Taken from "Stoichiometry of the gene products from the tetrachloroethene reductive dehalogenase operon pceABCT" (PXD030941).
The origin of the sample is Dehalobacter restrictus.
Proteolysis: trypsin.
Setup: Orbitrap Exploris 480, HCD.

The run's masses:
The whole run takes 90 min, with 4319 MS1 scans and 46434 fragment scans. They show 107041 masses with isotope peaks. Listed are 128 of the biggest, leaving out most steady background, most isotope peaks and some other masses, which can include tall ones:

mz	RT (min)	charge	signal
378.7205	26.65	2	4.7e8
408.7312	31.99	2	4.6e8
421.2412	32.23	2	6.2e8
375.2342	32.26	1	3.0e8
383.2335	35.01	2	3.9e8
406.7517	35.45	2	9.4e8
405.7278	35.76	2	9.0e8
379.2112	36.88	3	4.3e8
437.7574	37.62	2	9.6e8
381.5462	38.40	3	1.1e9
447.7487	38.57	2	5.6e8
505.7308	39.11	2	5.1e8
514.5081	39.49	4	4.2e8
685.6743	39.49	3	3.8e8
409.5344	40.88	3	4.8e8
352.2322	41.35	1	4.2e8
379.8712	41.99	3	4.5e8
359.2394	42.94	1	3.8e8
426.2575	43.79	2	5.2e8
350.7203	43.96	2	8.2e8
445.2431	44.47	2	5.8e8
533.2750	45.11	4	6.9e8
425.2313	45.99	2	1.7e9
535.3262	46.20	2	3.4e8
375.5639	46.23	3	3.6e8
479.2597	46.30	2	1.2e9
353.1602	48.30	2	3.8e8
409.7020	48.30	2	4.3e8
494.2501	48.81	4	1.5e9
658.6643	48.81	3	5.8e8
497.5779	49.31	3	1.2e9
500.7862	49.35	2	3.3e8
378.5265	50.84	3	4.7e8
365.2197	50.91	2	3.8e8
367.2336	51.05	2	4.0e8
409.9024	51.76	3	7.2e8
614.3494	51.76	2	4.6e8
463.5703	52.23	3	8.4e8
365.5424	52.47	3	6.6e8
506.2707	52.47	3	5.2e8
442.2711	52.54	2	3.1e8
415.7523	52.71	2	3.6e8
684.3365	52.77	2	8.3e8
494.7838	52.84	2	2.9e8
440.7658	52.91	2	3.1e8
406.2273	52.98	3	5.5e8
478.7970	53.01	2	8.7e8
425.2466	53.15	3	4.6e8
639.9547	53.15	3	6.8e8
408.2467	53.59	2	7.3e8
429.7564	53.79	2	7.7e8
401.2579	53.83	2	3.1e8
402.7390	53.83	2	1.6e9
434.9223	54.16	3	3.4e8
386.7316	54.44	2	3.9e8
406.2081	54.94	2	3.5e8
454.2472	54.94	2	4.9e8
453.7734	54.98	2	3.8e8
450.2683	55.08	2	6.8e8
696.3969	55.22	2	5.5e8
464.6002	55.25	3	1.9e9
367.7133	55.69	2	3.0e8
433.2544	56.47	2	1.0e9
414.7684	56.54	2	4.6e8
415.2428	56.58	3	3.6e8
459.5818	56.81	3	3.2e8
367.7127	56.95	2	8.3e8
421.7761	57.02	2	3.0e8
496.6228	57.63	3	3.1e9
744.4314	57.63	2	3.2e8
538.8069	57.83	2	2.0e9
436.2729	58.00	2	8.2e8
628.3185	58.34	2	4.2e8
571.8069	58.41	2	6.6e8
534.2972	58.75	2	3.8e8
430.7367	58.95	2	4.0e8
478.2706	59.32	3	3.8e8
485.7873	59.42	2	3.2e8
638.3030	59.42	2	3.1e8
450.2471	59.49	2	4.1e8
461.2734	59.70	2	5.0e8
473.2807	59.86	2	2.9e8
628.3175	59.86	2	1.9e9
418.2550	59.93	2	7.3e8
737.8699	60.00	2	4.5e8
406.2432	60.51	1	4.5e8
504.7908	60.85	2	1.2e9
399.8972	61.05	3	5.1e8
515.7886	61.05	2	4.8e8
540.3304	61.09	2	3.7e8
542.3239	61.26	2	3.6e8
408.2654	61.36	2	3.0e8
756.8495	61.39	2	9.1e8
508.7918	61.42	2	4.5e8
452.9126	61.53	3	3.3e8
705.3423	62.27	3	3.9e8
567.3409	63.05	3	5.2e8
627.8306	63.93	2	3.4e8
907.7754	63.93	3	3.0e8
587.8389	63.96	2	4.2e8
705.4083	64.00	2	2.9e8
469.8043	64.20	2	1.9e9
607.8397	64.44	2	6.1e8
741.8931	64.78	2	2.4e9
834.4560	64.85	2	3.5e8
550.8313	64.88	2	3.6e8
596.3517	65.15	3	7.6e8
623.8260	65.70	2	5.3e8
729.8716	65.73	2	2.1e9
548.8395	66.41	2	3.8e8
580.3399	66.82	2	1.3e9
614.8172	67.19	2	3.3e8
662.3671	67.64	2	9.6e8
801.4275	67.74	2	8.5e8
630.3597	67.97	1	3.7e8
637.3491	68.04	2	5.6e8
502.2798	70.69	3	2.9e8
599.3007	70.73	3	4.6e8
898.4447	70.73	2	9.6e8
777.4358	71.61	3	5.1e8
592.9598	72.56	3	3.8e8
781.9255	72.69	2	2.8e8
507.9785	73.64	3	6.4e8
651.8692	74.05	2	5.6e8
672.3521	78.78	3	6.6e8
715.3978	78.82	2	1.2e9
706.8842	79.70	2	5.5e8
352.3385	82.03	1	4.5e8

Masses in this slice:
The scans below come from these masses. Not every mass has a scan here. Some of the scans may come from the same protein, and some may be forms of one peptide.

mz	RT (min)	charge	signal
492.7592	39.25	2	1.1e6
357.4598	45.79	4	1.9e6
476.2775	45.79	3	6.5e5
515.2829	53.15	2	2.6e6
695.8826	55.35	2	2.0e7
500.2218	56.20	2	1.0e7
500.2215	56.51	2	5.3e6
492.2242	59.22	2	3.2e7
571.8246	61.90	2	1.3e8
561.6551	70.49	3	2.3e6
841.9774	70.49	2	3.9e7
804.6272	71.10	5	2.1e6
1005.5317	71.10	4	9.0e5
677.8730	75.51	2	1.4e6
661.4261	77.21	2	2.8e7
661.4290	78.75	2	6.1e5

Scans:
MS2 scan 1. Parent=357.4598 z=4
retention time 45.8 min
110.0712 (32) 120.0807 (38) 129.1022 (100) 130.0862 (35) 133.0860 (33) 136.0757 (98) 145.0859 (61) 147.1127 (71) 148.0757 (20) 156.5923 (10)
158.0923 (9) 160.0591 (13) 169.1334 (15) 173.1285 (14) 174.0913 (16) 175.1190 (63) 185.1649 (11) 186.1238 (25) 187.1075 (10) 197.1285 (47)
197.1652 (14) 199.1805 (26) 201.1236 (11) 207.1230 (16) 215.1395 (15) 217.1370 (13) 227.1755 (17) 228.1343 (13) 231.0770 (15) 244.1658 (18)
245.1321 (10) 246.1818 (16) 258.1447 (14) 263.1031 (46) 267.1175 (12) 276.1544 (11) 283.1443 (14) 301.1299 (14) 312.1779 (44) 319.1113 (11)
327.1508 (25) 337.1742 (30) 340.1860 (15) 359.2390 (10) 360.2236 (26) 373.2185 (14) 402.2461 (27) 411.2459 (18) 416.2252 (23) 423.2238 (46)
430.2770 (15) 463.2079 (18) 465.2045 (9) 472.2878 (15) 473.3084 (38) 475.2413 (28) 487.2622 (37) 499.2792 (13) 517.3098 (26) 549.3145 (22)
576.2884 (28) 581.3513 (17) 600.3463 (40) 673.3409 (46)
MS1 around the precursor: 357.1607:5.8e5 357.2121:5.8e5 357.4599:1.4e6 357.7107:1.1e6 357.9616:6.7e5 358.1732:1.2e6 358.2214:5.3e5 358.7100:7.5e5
Possible peptides:
* KIDVGKLPTYHR: 90%
Source protein: uroporphyrinogen-III C-methyltransferase (cobA, A0A857DLD4)
Identified fragments:
imm(Y) 136.0757
y1+ 175.1190
y5+ 673.3409
y2+ 312.1779
imm(H) 110.0712
y5++ 337.1742
y3+ 475.2413
y4+ 576.2884
b3-NH3+ 340.1860
y2++ 156.5923
y1-NH3+ 158.0923

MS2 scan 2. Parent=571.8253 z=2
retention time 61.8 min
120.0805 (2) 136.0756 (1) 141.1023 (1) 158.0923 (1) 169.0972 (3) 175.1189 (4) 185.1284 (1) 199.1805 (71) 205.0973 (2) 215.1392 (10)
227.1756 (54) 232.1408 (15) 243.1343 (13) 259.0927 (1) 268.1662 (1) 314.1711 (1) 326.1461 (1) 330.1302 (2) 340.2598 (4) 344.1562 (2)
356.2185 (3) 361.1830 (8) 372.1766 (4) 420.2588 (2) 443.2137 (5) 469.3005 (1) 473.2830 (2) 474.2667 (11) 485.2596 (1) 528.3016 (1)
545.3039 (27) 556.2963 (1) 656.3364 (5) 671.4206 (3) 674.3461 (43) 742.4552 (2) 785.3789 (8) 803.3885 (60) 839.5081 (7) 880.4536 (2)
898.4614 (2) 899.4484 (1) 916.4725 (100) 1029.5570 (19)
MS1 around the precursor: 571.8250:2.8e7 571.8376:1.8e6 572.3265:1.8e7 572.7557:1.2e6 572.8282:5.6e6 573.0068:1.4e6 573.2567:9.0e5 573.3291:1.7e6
Possible peptides:
* ILLEEALEGR: 99%
Source protein: uroporphyrinogen-III C-methyltransferase (cobA, A0A857DLD4)
Identified fragments:
y8+ 916.4725
a2+ 199.1805
y7+ 803.3885
b2+ 227.1756
y6+ 674.3461
y5+ 545.3039
y9+ 1029.5570
y2+ 232.1408
LE internal 243.1343
y4+ 474.2667
LE-CO internal 215.1392
y3+ 361.1830
y7-H2O+ 785.3789
LEEA internal 443.2137
y6-H2O+ 656.3364
y1+ 175.1189
b3+ 340.2598
LEE internal 372.1766
LLE internal 356.2185
EEA internal 330.1302
y3-NH3+ 344.1562
y8-H2O+ 898.4614
y8-NH3+ 899.4484
y1-NH3+ 158.0923
LLEE internal 485.2596
EE internal 259.0927
EAL internal 314.1711
b4+ 469.3005
AL internal 185.1284

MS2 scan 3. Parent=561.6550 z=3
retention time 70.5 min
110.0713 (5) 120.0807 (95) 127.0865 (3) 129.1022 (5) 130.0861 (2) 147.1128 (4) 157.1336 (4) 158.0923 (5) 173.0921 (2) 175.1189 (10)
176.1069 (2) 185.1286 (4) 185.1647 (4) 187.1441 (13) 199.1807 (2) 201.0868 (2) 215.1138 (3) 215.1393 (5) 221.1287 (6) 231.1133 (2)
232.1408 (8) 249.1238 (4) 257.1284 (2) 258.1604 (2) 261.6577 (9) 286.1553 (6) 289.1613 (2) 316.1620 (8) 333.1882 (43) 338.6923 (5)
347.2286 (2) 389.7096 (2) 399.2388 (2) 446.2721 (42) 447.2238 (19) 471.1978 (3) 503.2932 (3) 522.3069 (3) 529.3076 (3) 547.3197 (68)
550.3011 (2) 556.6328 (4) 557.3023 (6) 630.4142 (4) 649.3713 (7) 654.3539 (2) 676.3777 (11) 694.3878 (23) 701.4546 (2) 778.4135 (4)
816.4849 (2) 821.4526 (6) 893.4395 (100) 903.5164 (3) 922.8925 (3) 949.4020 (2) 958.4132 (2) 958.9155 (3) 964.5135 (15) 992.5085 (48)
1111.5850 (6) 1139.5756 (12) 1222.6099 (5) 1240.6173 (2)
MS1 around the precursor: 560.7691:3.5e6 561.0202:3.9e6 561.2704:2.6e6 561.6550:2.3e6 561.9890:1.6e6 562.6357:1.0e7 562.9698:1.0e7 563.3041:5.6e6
Possible peptides:
* VWLVGAGPSDAGLLTVK: 90%
Source protein: uroporphyrinogen-III C-methyltransferase (cobA, A0A857DLD4)
Identified fragments:
b2+ 286.1553
y1-H2O+ 129.1022
y1+ 147.1128
y6+ 630.4142
y9+ 903.5164
b3+ 399.2388
a2+ 258.1604
y1-NH3+ 130.0861
y7+ 701.4546
y8+ 816.4849
y3+ 347.2286

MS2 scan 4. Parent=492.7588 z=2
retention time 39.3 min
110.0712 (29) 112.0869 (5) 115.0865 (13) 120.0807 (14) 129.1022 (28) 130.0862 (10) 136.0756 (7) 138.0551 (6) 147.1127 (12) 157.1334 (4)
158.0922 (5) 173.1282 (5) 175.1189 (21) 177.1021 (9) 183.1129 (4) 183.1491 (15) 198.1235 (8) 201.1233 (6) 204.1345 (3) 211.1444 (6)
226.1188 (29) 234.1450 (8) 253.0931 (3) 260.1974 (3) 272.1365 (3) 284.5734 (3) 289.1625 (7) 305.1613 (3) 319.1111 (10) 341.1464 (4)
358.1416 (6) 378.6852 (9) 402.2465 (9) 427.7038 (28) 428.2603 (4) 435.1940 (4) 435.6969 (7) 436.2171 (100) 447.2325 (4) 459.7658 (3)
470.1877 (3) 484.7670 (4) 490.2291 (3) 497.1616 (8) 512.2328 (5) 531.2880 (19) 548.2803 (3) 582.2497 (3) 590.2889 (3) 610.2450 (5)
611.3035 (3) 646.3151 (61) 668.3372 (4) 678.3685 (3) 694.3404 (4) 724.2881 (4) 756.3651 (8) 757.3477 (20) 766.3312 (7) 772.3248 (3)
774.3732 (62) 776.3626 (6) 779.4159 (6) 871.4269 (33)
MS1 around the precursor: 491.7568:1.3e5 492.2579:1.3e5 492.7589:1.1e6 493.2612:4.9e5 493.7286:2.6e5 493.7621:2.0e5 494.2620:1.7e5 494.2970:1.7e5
Possible peptides:
* IPQDEINR: 99%
Source protein: uroporphyrinogen-III C-methyltransferase (cobA, A0A857DLD4)
Identified fragments:
y7++ 436.2171
y6+ 774.3732
y5+ 646.3151
y7+ 871.4269
PQ internal 226.1188
y7-NH3++ 427.7038
y1+ 175.1189
y6-NH3+ 757.3477
y4+ 531.2880
a2+ 183.1491
y6-H2O++ 378.6852
y3+ 402.2465
y6-H2O+ 756.3651
PQ-CO internal 198.1235
y2+ 289.1625
b2+ 211.1444
imm(R-NH3) 112.0869
y1-NH3+ 158.0922
PQD internal 341.1464
y2-NH3+ 272.1365
PQDE internal 470.1877

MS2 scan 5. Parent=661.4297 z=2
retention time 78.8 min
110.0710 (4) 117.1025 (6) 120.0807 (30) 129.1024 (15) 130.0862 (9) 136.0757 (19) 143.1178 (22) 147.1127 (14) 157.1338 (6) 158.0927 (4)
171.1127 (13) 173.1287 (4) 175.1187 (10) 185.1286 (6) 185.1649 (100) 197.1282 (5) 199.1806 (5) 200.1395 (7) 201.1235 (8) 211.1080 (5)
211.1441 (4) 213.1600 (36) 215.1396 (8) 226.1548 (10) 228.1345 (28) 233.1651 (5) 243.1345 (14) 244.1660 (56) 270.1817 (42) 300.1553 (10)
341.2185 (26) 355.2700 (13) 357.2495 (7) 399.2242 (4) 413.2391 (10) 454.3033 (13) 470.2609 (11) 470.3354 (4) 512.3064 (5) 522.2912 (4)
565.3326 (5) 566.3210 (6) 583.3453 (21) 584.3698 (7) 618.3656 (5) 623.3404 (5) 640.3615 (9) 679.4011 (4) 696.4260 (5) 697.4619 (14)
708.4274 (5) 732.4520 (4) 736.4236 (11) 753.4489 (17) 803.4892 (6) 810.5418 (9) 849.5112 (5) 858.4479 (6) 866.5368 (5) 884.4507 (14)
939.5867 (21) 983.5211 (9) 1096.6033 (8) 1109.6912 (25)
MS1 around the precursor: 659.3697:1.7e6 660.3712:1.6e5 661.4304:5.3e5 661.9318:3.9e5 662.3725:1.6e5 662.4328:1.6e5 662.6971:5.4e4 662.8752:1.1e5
Possible peptides:
* LVGIEILNLIPK: 99%
Source protein: uroporphyrinogen-III C-methyltransferase (cobA, A0A857DLD4)
Identified fragments:
a2+ 185.1649
y2+ 244.1660
b3+ 270.1817
b2+ 213.1600
LN internal 228.1345
ILN internal 341.2185
y10+ 1109.6912
GI-CO internal 143.1178
y8+ 939.5867
y1-H2O+ 129.1024
IE internal 243.1345
y1+ 147.1127
y6+ 697.4619
ILNL internal 454.3033
GI internal 171.1127
EILN internal 470.2609
y2-H2O+ 226.1548
GIE internal 300.1553
GIEI internal 413.2391
y7+ 810.5418
y1-NH3+ 130.0862
IE-CO internal 215.1396
y5+ 584.3698
y3+ 357.2495
LN-CO internal 200.1395
b5+ 512.3064
y4+ 470.3354
VGIE internal 399.2242
IP internal 211.1441

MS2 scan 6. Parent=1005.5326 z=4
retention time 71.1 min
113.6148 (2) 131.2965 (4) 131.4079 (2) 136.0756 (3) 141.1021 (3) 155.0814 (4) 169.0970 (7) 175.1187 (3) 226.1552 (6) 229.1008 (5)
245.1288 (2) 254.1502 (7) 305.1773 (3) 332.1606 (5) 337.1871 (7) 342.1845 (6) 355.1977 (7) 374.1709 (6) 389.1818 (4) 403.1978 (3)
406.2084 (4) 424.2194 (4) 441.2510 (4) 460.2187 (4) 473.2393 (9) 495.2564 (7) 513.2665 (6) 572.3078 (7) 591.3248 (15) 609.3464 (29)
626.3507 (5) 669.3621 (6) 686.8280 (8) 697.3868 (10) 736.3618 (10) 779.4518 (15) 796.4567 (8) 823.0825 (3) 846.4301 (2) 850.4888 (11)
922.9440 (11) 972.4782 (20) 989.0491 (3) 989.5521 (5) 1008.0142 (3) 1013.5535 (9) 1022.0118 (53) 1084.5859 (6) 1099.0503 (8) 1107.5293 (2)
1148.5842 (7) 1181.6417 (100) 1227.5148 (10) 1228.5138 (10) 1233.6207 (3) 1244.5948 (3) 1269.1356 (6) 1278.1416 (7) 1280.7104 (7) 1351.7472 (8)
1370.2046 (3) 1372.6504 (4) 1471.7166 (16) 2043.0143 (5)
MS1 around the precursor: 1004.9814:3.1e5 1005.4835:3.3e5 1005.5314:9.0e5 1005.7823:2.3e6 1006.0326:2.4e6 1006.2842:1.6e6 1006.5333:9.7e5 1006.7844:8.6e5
Possible peptides:
* GGEELELLHEHQVPFEVVPGVTSAIAVPAYAGIPVTHR: 99%
Source protein: uroporphyrinogen-III C-methyltransferase (cobA, A0A857DLD4)
Identified fragments:
y11+ 1181.6417
b18++ 1022.0118
y5+ 609.3464
b17++ 972.4782
b13+ 1471.7166
y7+ 779.4518
y11++ 591.3248
b16++ 922.9440
y8+ 850.4888
b13++ 736.3618
y9+ 1013.5535
VPFE internal 473.2393
b12++ 686.8280
y13+ 1351.7472
b20++ 1099.0503
y12+ 1280.7104
PFEVV internal 572.3078
PA internal 169.0970
VPG internal 254.1502
b24++ 1278.1416
PGVT internal 355.1977
b21++ 1148.5842
PGVTSA internal 513.2665
PFEVVP internal 669.3621
y10+ 1084.5859
PFE internal 374.1709
b24-H2O++ 1269.1356
PAY internal 332.1606
b18+ 2043.0143
y20++ isotope 989.5521
PG internal 155.0814
b12+ 1372.6504
PAYAG internal 460.2187
y20++ 989.0491
b23-H2O++ 1233.6207
b26++ 1370.2046
PA-CO internal 141.1021
PAYA internal 403.1978
y1+ 175.1187
b11+ 1244.5948
y5++ 305.1773
imm(Y) 136.0756
PF internal 245.1288
b10+ 1107.5293

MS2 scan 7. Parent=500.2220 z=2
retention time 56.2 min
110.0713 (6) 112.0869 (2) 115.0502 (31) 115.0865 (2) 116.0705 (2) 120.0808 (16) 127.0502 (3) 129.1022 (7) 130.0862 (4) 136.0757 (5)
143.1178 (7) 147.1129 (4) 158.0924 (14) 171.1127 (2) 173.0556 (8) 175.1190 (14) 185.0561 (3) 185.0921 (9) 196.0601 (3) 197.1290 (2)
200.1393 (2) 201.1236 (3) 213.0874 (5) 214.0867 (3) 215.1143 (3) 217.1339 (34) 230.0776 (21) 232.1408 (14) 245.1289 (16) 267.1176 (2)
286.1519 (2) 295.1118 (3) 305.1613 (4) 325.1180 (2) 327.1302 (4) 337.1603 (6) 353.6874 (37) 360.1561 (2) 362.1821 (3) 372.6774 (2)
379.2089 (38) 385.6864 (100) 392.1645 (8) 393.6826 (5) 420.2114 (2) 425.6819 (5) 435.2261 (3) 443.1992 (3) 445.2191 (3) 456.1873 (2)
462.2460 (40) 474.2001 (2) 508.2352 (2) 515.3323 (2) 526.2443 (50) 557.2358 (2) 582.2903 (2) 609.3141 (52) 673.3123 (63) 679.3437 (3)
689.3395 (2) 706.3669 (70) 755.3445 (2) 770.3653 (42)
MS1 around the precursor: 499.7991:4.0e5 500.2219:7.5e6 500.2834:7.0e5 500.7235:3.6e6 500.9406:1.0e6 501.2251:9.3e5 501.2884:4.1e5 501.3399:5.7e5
Possible peptides:
* GGDPFM(+15.99)FGR: 99%
Source protein: uroporphyrinogen-III C-methyltransferase (cobA, A0A857DLD4)
Identified fragments:
y6++ 385.6864
y6-CH4SO+ 706.3669
y5+ 673.3123
y5-CH4SO+ 609.3141
y4+ 526.2443
y6+ 770.3653
y4-CH4SO+ 462.2460
y3+ 379.2089
y6-CH4SO++ 353.6874
PF-CO internal 217.1339
b2+ 115.0502
b3+ 230.0776
PF internal 245.1289
imm(F) 120.0808
y1-NH3+ 158.0924
y1+ 175.1190
y2+ 232.1408
DP-CO internal 185.0921
GD internal 173.0556
PFM(+15.99) internal 392.1645
y5++ 337.1603
DP internal 213.0874
y5-CH4SO++ 305.1613
b4+ 327.1302
y7++ 443.1992
y3-NH3+ 362.1821
FM(+15.99) internal 295.1118
y2-NH3+ 215.1143
imm(R-NH3) 112.0869
b5+ 474.2001
FM(+15.99)-CO internal 267.1176
DPF internal 360.1561
b5-H2O+ 456.1873
b6-CH4SO+ 557.2358
y4-H2O+ 508.2352

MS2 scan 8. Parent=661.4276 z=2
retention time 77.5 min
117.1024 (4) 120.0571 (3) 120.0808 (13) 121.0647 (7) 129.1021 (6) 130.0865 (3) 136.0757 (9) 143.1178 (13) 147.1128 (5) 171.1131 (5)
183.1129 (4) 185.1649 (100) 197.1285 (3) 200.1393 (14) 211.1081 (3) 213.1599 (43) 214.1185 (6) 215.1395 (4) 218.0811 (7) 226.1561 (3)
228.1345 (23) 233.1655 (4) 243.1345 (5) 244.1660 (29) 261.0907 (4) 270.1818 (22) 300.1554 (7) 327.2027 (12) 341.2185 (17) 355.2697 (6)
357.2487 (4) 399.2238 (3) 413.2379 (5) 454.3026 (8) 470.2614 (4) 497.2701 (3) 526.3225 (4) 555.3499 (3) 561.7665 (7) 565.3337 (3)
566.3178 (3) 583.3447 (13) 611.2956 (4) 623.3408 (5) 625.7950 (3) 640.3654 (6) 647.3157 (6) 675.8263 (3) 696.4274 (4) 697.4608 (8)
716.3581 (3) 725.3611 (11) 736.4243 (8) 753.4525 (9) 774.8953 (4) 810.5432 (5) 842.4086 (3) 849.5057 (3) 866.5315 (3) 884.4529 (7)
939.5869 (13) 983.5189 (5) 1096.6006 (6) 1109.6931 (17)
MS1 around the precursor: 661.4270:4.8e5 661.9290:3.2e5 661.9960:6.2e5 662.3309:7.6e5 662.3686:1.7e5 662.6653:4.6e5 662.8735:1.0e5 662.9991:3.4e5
The same precursor as scan 5. The peaks in common include that scan's b3+, y1+, y2+, y3+, y6+, y7+, y8+ and y10+.
Possible peptides:
* LVGIEILNLIPK: 99%
Source protein: uroporphyrinogen-III C-methyltransferase (cobA, A0A857DLD4)
Identified fragments:
a2+ 185.1649
b2+ 213.1599
y2+ 244.1660
b3+ 270.1818
y10+ 1109.6931
GI-CO internal 143.1178
y8+ 939.5869
y6+ 697.4608
ILNL internal 454.3026
GIE internal 300.1554
y1-H2O+ 129.1021
GIEI internal 413.2379
GI internal 171.1131
y7+ 810.5432
y1+ 147.1128
IE internal 243.1345
EILN internal 470.2614
IE-CO internal 215.1395
y3+ 357.2487
y2-H2O+ 226.1561
VGIE internal 399.2238
y1-NH3+ 130.0865
y10++ 555.3499
Another precursor seems to contribute: VQLVGFGTFEVK/2 at m/z 662.37, with b2+ 228.1345, b3+ 341.2185, y5+ 623.3408, y8+ 884.4529, y9+ 983.5189, y10+ 1096.6006

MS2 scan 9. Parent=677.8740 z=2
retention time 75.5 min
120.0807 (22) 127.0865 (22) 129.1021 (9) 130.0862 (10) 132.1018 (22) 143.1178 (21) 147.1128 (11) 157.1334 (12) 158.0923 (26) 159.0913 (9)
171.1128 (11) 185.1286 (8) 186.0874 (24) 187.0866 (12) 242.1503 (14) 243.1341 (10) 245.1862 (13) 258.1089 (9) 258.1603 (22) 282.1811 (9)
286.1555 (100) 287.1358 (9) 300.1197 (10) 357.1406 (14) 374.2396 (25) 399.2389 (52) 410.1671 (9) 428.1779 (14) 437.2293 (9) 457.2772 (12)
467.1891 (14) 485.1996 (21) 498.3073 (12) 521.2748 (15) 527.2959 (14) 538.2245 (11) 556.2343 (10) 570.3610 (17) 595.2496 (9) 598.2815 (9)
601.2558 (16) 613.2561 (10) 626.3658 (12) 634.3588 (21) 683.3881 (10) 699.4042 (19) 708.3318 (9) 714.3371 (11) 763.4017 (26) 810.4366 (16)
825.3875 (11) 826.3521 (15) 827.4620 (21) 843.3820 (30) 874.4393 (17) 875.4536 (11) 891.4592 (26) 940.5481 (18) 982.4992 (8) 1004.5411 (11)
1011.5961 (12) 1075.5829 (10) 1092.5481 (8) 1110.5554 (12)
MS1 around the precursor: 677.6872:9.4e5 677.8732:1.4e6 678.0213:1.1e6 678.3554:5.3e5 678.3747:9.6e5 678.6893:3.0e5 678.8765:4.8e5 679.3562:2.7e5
Possible peptides:
* VWLVGAGPSDAGLL: 99%
Source protein: uroporphyrinogen-III C-methyltransferase (cobA, A0A857DLD4)
Identified fragments:
b2+ 286.1555
b3+ 399.2389
GAG internal 186.0874
a2+ 258.1603
y1+ 132.1018
AGL internal 242.1503
PSDAG internal 428.1779
GPSD internal 357.1406
y2+ 245.1862
b6+ 626.3658
b4+ 498.3073
b12+ 1110.5554
PSD internal 300.1197
b7+ 683.3881
imm(W) 159.0913
b10+ 982.4992
b12-H2O+ 1092.5481

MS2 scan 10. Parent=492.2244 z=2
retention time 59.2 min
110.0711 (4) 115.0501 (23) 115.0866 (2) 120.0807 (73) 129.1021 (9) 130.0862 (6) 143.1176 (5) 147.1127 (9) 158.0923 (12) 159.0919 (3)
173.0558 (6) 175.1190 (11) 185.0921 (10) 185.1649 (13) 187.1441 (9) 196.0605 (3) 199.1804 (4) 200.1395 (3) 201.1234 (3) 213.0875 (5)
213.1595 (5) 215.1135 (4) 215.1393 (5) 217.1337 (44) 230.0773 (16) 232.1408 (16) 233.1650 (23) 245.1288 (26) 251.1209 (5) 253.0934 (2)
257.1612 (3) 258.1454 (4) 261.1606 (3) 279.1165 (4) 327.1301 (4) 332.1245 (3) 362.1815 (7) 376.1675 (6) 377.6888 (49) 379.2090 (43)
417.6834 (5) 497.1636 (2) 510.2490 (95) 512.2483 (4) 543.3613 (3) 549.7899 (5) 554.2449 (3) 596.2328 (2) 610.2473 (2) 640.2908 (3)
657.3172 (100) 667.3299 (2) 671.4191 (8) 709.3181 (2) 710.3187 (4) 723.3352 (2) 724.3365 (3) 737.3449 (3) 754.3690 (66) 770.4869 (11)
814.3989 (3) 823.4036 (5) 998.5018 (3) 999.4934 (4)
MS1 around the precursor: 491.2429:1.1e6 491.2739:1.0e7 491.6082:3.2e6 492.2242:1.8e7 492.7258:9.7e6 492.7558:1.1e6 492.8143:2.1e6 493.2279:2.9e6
Against scan 7, the neutral mass is about 16.00 Da lighter. Recurring here: scan 7's b2+, b3+, b4+, y1+, y2+ and y3+. Moved by the same mass, divided by the ion's charge: scan 7's y4+ to 510.2490, y5+ to 657.3172, y6+ to 754.3690, y6++ to 377.6888.
Possible peptides:
* GGDPFMFGR: 99%
Source protein: uroporphyrinogen-III C-methyltransferase (cobA, A0A857DLD4)
Identified fragments:
y5+ 657.3172
y4+ 510.2490
imm(F) 120.0807
y6+ 754.3690
y6++ 377.6888
PF-CO internal 217.1337
y3+ 379.2090
PF internal 245.1288
b2+ 115.0501
y2+ 232.1408
b3+ 230.0773
y1-NH3+ 158.0923
y1+ 175.1190
DP-CO internal 185.0921
y3-NH3+ 362.1815
GD internal 173.0558
PFM internal 376.1675
FM-CO internal 251.1209
DP internal 213.0875
y2-NH3+ 215.1135
b4+ 327.1301
FM internal 279.1165
y6-NH3+ 737.3449
y5-NH3+ 640.2908

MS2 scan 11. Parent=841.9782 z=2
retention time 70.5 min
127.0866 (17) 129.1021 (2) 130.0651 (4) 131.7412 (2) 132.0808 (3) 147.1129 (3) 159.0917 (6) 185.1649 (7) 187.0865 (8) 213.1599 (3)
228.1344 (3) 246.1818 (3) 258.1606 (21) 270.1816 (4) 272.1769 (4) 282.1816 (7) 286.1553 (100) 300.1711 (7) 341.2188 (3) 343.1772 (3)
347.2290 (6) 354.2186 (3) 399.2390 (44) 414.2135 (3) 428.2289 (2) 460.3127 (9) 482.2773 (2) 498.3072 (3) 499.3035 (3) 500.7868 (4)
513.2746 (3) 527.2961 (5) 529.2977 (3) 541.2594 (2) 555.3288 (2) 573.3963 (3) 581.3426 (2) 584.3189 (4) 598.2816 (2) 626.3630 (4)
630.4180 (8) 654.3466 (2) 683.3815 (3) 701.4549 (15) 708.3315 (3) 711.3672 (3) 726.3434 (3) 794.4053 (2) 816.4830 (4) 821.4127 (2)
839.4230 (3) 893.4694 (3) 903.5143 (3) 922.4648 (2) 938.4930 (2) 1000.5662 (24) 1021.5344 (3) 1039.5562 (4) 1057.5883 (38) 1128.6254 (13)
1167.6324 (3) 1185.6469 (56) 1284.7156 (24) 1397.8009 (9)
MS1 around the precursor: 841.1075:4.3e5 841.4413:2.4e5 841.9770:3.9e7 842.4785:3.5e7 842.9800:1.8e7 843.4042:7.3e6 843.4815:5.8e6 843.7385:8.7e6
Same neutral mass as scan 3, in a different charge state and at about the same time. The peaks in common include scan 3's b2+, b3+, y1+, y3+, y6+, y7+, y8+ and y9+.
Possible peptides:
* VWLVGAGPSDAGLLTVK: 99%
Source protein: uroporphyrinogen-III C-methyltransferase (cobA, A0A857DLD4)
Identified fragments:
b2+ 286.1553
y13+ 1185.6469
b3+ 399.2390
y11+ 1057.5883
y14+ 1284.7156
y10+ 1000.5662
a2+ 258.1606
y7+ 701.4549
y12+ 1128.6254
y4+ 460.3127
y15+ 1397.8009
y6+ 630.4180
WL internal 300.1711
LV-CO internal 185.1649
y3+ 347.2290
imm(W) 159.0917
y10++ 500.7868
LVG internal 270.1816
WL-CO internal 272.1769
y8+ 816.4830
y13-H2O++ 584.3189
b6+ 626.3630
y1+ 147.1129
VGA internal 228.1344
y9+ 903.5143
LV internal 213.1599
y11++ 529.2977
y5+ 573.3963
b4+ 498.3072
y2+ 246.1818
y13-H2O+ 1167.6324
LVGA internal 341.2188
b7+ 683.3815
b5+ 555.3288
PSDAGL internal 541.2594
y1-H2O+ 129.1021

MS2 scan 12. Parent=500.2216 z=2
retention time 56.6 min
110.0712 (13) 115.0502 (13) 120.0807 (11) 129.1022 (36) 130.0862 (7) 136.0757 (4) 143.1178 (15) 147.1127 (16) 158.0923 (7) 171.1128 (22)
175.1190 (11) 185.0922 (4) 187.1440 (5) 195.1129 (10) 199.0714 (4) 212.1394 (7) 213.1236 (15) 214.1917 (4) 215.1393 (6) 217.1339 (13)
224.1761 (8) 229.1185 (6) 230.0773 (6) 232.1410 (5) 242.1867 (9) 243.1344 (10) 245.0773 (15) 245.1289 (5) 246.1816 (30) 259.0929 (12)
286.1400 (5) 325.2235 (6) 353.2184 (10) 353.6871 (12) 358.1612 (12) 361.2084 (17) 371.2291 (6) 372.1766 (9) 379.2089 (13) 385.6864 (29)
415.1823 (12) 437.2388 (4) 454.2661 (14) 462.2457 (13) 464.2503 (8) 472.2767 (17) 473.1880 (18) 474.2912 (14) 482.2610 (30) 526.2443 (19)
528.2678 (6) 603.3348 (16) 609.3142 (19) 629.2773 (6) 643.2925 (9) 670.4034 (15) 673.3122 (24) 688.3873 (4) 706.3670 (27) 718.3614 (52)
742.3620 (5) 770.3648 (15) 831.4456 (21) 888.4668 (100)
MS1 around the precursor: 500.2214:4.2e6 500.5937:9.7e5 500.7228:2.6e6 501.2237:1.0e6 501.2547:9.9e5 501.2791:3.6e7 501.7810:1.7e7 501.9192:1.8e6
Same precursor as scan 7 and at about the same time. Shared peaks include scan 7's b3+, y1+, y2+, y3+, y4+, y5+, y6+ and y6++.
Possible peptides:
* GGDPFM(+15.99)FGR: 99%
Source protein: uroporphyrinogen-III C-methyltransferase (cobA, A0A857DLD4)
Identified fragments:
y6++ 385.6864
y6-CH4SO+ 706.3670
y5+ 673.3122
y4+ 526.2443
y5-CH4SO+ 609.3142
y6+ 770.3648
b2+ 115.0502
y4-CH4SO+ 462.2457
y3+ 379.2089
y6-CH4SO++ 353.6871
imm(F) 120.0807
y1+ 175.1190
y1-NH3+ 158.0923
b3+ 230.0773
y2+ 232.1410

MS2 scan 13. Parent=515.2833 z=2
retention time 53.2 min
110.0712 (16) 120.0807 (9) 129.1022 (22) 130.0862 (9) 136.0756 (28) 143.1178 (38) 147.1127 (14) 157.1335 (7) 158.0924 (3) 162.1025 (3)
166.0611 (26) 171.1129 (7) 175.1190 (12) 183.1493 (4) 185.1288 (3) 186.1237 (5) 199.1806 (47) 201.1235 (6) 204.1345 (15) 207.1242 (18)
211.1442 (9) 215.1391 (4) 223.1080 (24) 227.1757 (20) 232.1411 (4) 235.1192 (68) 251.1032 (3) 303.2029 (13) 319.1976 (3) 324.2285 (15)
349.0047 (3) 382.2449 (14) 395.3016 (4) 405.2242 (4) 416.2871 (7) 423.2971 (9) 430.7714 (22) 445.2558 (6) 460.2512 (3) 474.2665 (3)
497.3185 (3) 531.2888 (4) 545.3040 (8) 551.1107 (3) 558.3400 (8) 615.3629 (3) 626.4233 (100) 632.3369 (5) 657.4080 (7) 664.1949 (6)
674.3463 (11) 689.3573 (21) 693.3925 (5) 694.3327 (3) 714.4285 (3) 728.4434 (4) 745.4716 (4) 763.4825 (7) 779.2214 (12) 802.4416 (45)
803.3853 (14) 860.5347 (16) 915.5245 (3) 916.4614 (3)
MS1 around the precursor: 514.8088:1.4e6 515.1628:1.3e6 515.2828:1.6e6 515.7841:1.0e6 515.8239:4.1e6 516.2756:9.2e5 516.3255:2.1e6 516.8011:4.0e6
Compared with scan 2, this peptide measures about 113.08 Da lighter. The peaks in common include that scan's b2+, y1+, y2+, y4+, y5+, y6+ and y7+.
Possible peptides:
* LLEEALEGR: 90%
Source protein: uroporphyrinogen-III C-methyltransferase (cobA, A0A857DLD4)
Identified fragments:
a2+ 199.1806
b2+ 227.1757
y7+ 803.3853
y1+ 175.1190
y6+ 674.3463
y5+ 545.3040
y2+ 232.1411
y4+ 474.2665
y1-NH3+ 158.0924

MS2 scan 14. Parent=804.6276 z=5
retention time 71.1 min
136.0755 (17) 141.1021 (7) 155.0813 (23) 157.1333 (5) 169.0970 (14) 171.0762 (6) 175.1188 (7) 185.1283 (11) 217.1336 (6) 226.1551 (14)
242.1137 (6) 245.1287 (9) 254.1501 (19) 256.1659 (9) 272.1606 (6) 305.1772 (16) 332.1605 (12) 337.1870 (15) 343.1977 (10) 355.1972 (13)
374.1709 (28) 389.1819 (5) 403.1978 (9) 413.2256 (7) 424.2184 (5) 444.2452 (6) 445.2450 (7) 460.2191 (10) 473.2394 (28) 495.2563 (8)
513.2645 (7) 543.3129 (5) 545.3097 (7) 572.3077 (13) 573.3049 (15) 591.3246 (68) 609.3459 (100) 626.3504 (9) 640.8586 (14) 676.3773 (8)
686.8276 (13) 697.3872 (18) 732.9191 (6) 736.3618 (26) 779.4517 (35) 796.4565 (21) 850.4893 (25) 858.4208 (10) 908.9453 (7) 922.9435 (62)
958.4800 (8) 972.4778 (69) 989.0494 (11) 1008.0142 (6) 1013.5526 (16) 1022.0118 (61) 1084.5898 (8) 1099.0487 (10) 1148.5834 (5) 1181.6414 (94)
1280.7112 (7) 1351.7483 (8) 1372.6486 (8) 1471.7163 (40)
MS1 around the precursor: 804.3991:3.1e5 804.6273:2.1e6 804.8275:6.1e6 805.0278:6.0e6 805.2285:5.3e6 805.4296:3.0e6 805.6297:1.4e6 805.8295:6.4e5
Same neutral mass as scan 6, in a different charge state and at about the same time. Shared peaks include that scan's y8+, y9+, y10+, y11+, y11++, y12+, y13+ and y20++.
Possible peptides:
* GGEELELLHEHQVPFEVVPGVTSAIAVPAYAGIPVTHR: 99%
Source protein: uroporphyrinogen-III C-methyltransferase (cobA, A0A857DLD4)
Identified fragments:
y5+ 609.3459
y11+ 1181.6414
b17++ 972.4778
y11++ 591.3246
b16++ 922.9435
b18++ 1022.0118
b13+ 1471.7163
y7+ 779.4517
PFE internal 374.1709
VPFE internal 473.2394
b13++ 736.3618
y8+ 850.4893
PG internal 155.0813
VPG internal 254.1501
imm(Y) 136.0755
y9+ 1013.5526
y5++ 305.1772
PAYAGI internal 573.3049
y12++ 640.8586
PA internal 169.0970
PFEVV internal 572.3077
PGVT internal 355.1972
b12++ 686.8276
PAY internal 332.1605
AI internal 185.1283
y20++ 989.0494
PAYAG internal 460.2191
b20++ 1099.0487
b15++ 858.4208
SAIA internal 343.1977
AIA internal 256.1659
PF internal 245.1287
PAYA internal 403.1978
y13++ 676.3773
y10+ 1084.5898
b12+ 1372.6486
y13+ 1351.7483
PGVTSA internal 513.2645
y3+ 413.2256
PA-CO internal 141.1021
y1+ 175.1188
y12+ 1280.7112
y14++ 732.9191
SAI internal 272.1606
PF-CO internal 217.1336
b21++ 1148.5834
AI-CO internal 157.1333

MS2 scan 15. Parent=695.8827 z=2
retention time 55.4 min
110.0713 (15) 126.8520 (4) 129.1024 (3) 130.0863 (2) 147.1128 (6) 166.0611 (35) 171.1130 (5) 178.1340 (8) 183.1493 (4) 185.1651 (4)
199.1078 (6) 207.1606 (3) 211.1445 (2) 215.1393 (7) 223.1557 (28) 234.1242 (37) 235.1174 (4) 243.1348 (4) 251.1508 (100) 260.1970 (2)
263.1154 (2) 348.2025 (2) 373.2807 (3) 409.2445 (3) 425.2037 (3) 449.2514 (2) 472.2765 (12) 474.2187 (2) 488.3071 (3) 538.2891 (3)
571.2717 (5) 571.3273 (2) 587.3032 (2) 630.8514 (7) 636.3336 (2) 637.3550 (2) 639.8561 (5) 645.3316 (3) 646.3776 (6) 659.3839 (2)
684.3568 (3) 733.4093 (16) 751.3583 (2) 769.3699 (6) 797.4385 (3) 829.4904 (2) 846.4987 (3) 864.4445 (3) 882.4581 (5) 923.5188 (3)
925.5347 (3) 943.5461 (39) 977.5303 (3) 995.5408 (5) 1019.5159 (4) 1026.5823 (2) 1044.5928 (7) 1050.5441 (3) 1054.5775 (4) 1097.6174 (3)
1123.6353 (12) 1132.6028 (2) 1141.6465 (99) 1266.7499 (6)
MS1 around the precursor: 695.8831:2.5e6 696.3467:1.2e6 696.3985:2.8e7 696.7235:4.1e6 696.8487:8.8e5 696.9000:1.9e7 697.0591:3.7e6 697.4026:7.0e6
Possible peptides:
* VLQNAEVVIYDK: 90%
Source protein: uroporphyrinogen-III C-methyltransferase (cobA, A0A857DLD4)
Identified fragments:
y1+ 147.1128
a2+ 185.1651
y4+ 538.2891
y1-H2O+ 129.1024
y9+ 1050.5441
y3+ 425.2037
y5+ 637.3550
y1-NH3+ 130.0863
Another precursor seems to contribute: LHPTPISGTDLLK/2 at m/z 696.40, with b2+ 251.1508, y2+ 260.1970, b3+ 348.2025, y3+ 373.2807, b4+ 449.2514, y4+ 488.3071, y6+ 646.3776, b6+ 659.3839, y7+ 733.4093, y8+ 846.4987, y9+ 943.5461, b10+ 1019.5159, y10+ 1044.5928, b11+ 1132.6028, y11+ 1141.6465

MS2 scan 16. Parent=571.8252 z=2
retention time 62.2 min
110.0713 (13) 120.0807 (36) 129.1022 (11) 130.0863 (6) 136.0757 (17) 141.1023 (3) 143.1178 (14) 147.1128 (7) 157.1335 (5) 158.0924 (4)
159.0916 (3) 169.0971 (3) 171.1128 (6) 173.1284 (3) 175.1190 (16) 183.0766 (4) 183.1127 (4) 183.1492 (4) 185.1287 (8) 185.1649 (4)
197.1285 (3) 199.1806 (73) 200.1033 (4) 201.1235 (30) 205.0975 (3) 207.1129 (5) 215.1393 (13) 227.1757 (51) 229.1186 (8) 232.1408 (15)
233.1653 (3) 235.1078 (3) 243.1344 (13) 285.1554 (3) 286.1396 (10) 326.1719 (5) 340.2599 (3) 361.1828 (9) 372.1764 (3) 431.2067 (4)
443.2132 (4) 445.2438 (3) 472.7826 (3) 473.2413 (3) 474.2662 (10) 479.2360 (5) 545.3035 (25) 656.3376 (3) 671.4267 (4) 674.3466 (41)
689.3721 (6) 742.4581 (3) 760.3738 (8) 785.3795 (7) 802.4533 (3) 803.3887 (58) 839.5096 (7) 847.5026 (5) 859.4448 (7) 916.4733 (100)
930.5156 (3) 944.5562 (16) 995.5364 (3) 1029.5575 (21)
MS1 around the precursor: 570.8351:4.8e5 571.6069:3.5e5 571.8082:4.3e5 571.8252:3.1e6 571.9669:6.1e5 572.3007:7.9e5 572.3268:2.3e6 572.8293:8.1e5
The same precursor as scan 2 and at about the same time. Recurring here: that scan's y2+, y3+, y4+, y5+, y6+, y7+, y8+ and y9+.
Possible peptides:
* ILLEEALEGR: 99%
Source protein: uroporphyrinogen-III C-methyltransferase (cobA, A0A857DLD4)
Identified fragments:
y8+ 916.4733
a2+ 199.1806
y7+ 803.3887
b2+ 227.1757
y6+ 674.3466
y5+ 545.3035
y9+ 1029.5575
y1+ 175.1190
y2+ 232.1408
LE internal 243.1344
LE-CO internal 215.1393
y4+ 474.2662
y3+ 361.1828
AL internal 185.1287
y7-H2O+ 785.3795
AL-CO internal 157.1335
LEEA internal 443.2132
y1-NH3+ 158.0924
LEE internal 372.1764
y6-H2O+ 656.3376
b3+ 340.2599

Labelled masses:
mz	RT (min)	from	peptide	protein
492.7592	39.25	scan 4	IPQDEINR	cobA
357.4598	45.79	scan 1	KIDVGKLPTYHR	cobA
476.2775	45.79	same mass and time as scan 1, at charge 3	KIDVGKLPTYHR	cobA
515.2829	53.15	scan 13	LLEEALEGR	cobA
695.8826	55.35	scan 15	VLQNAEVVIYDK	cobA
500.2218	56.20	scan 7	GGDPFM(+15.99)FGR	cobA
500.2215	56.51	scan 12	GGDPFM(+15.99)FGR	cobA
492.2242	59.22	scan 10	GGDPFMFGR	cobA
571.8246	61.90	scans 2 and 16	ILLEEALEGR	cobA
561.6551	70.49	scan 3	VWLVGAGPSDAGLLTVK	cobA
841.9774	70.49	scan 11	VWLVGAGPSDAGLLTVK	cobA
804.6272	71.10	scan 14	GGEELELLHEHQVPFEVVPGVTSAIAVPAYAGIPVTHR	cobA
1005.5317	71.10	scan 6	GGEELELLHEHQVPFEVVPGVTSAIAVPAYAGIPVTHR	cobA
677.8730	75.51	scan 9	VWLVGAGPSDAGLL	cobA
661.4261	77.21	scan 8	LVGIEILNLIPK	cobA
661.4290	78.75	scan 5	LVGIEILNLIPK	cobA

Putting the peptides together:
- Scans 1, 2, 3, 4, 5, 6, 7, 8, 9, 10, 11, 12, 13, 14, 15 and 16: 10 peptides of uroporphyrinogen-III C-methyltransferase (cobA, A0A857DLD4). These scans cover residues 9-25, 29-52, 56-85 and 92-138 of its 500 residues.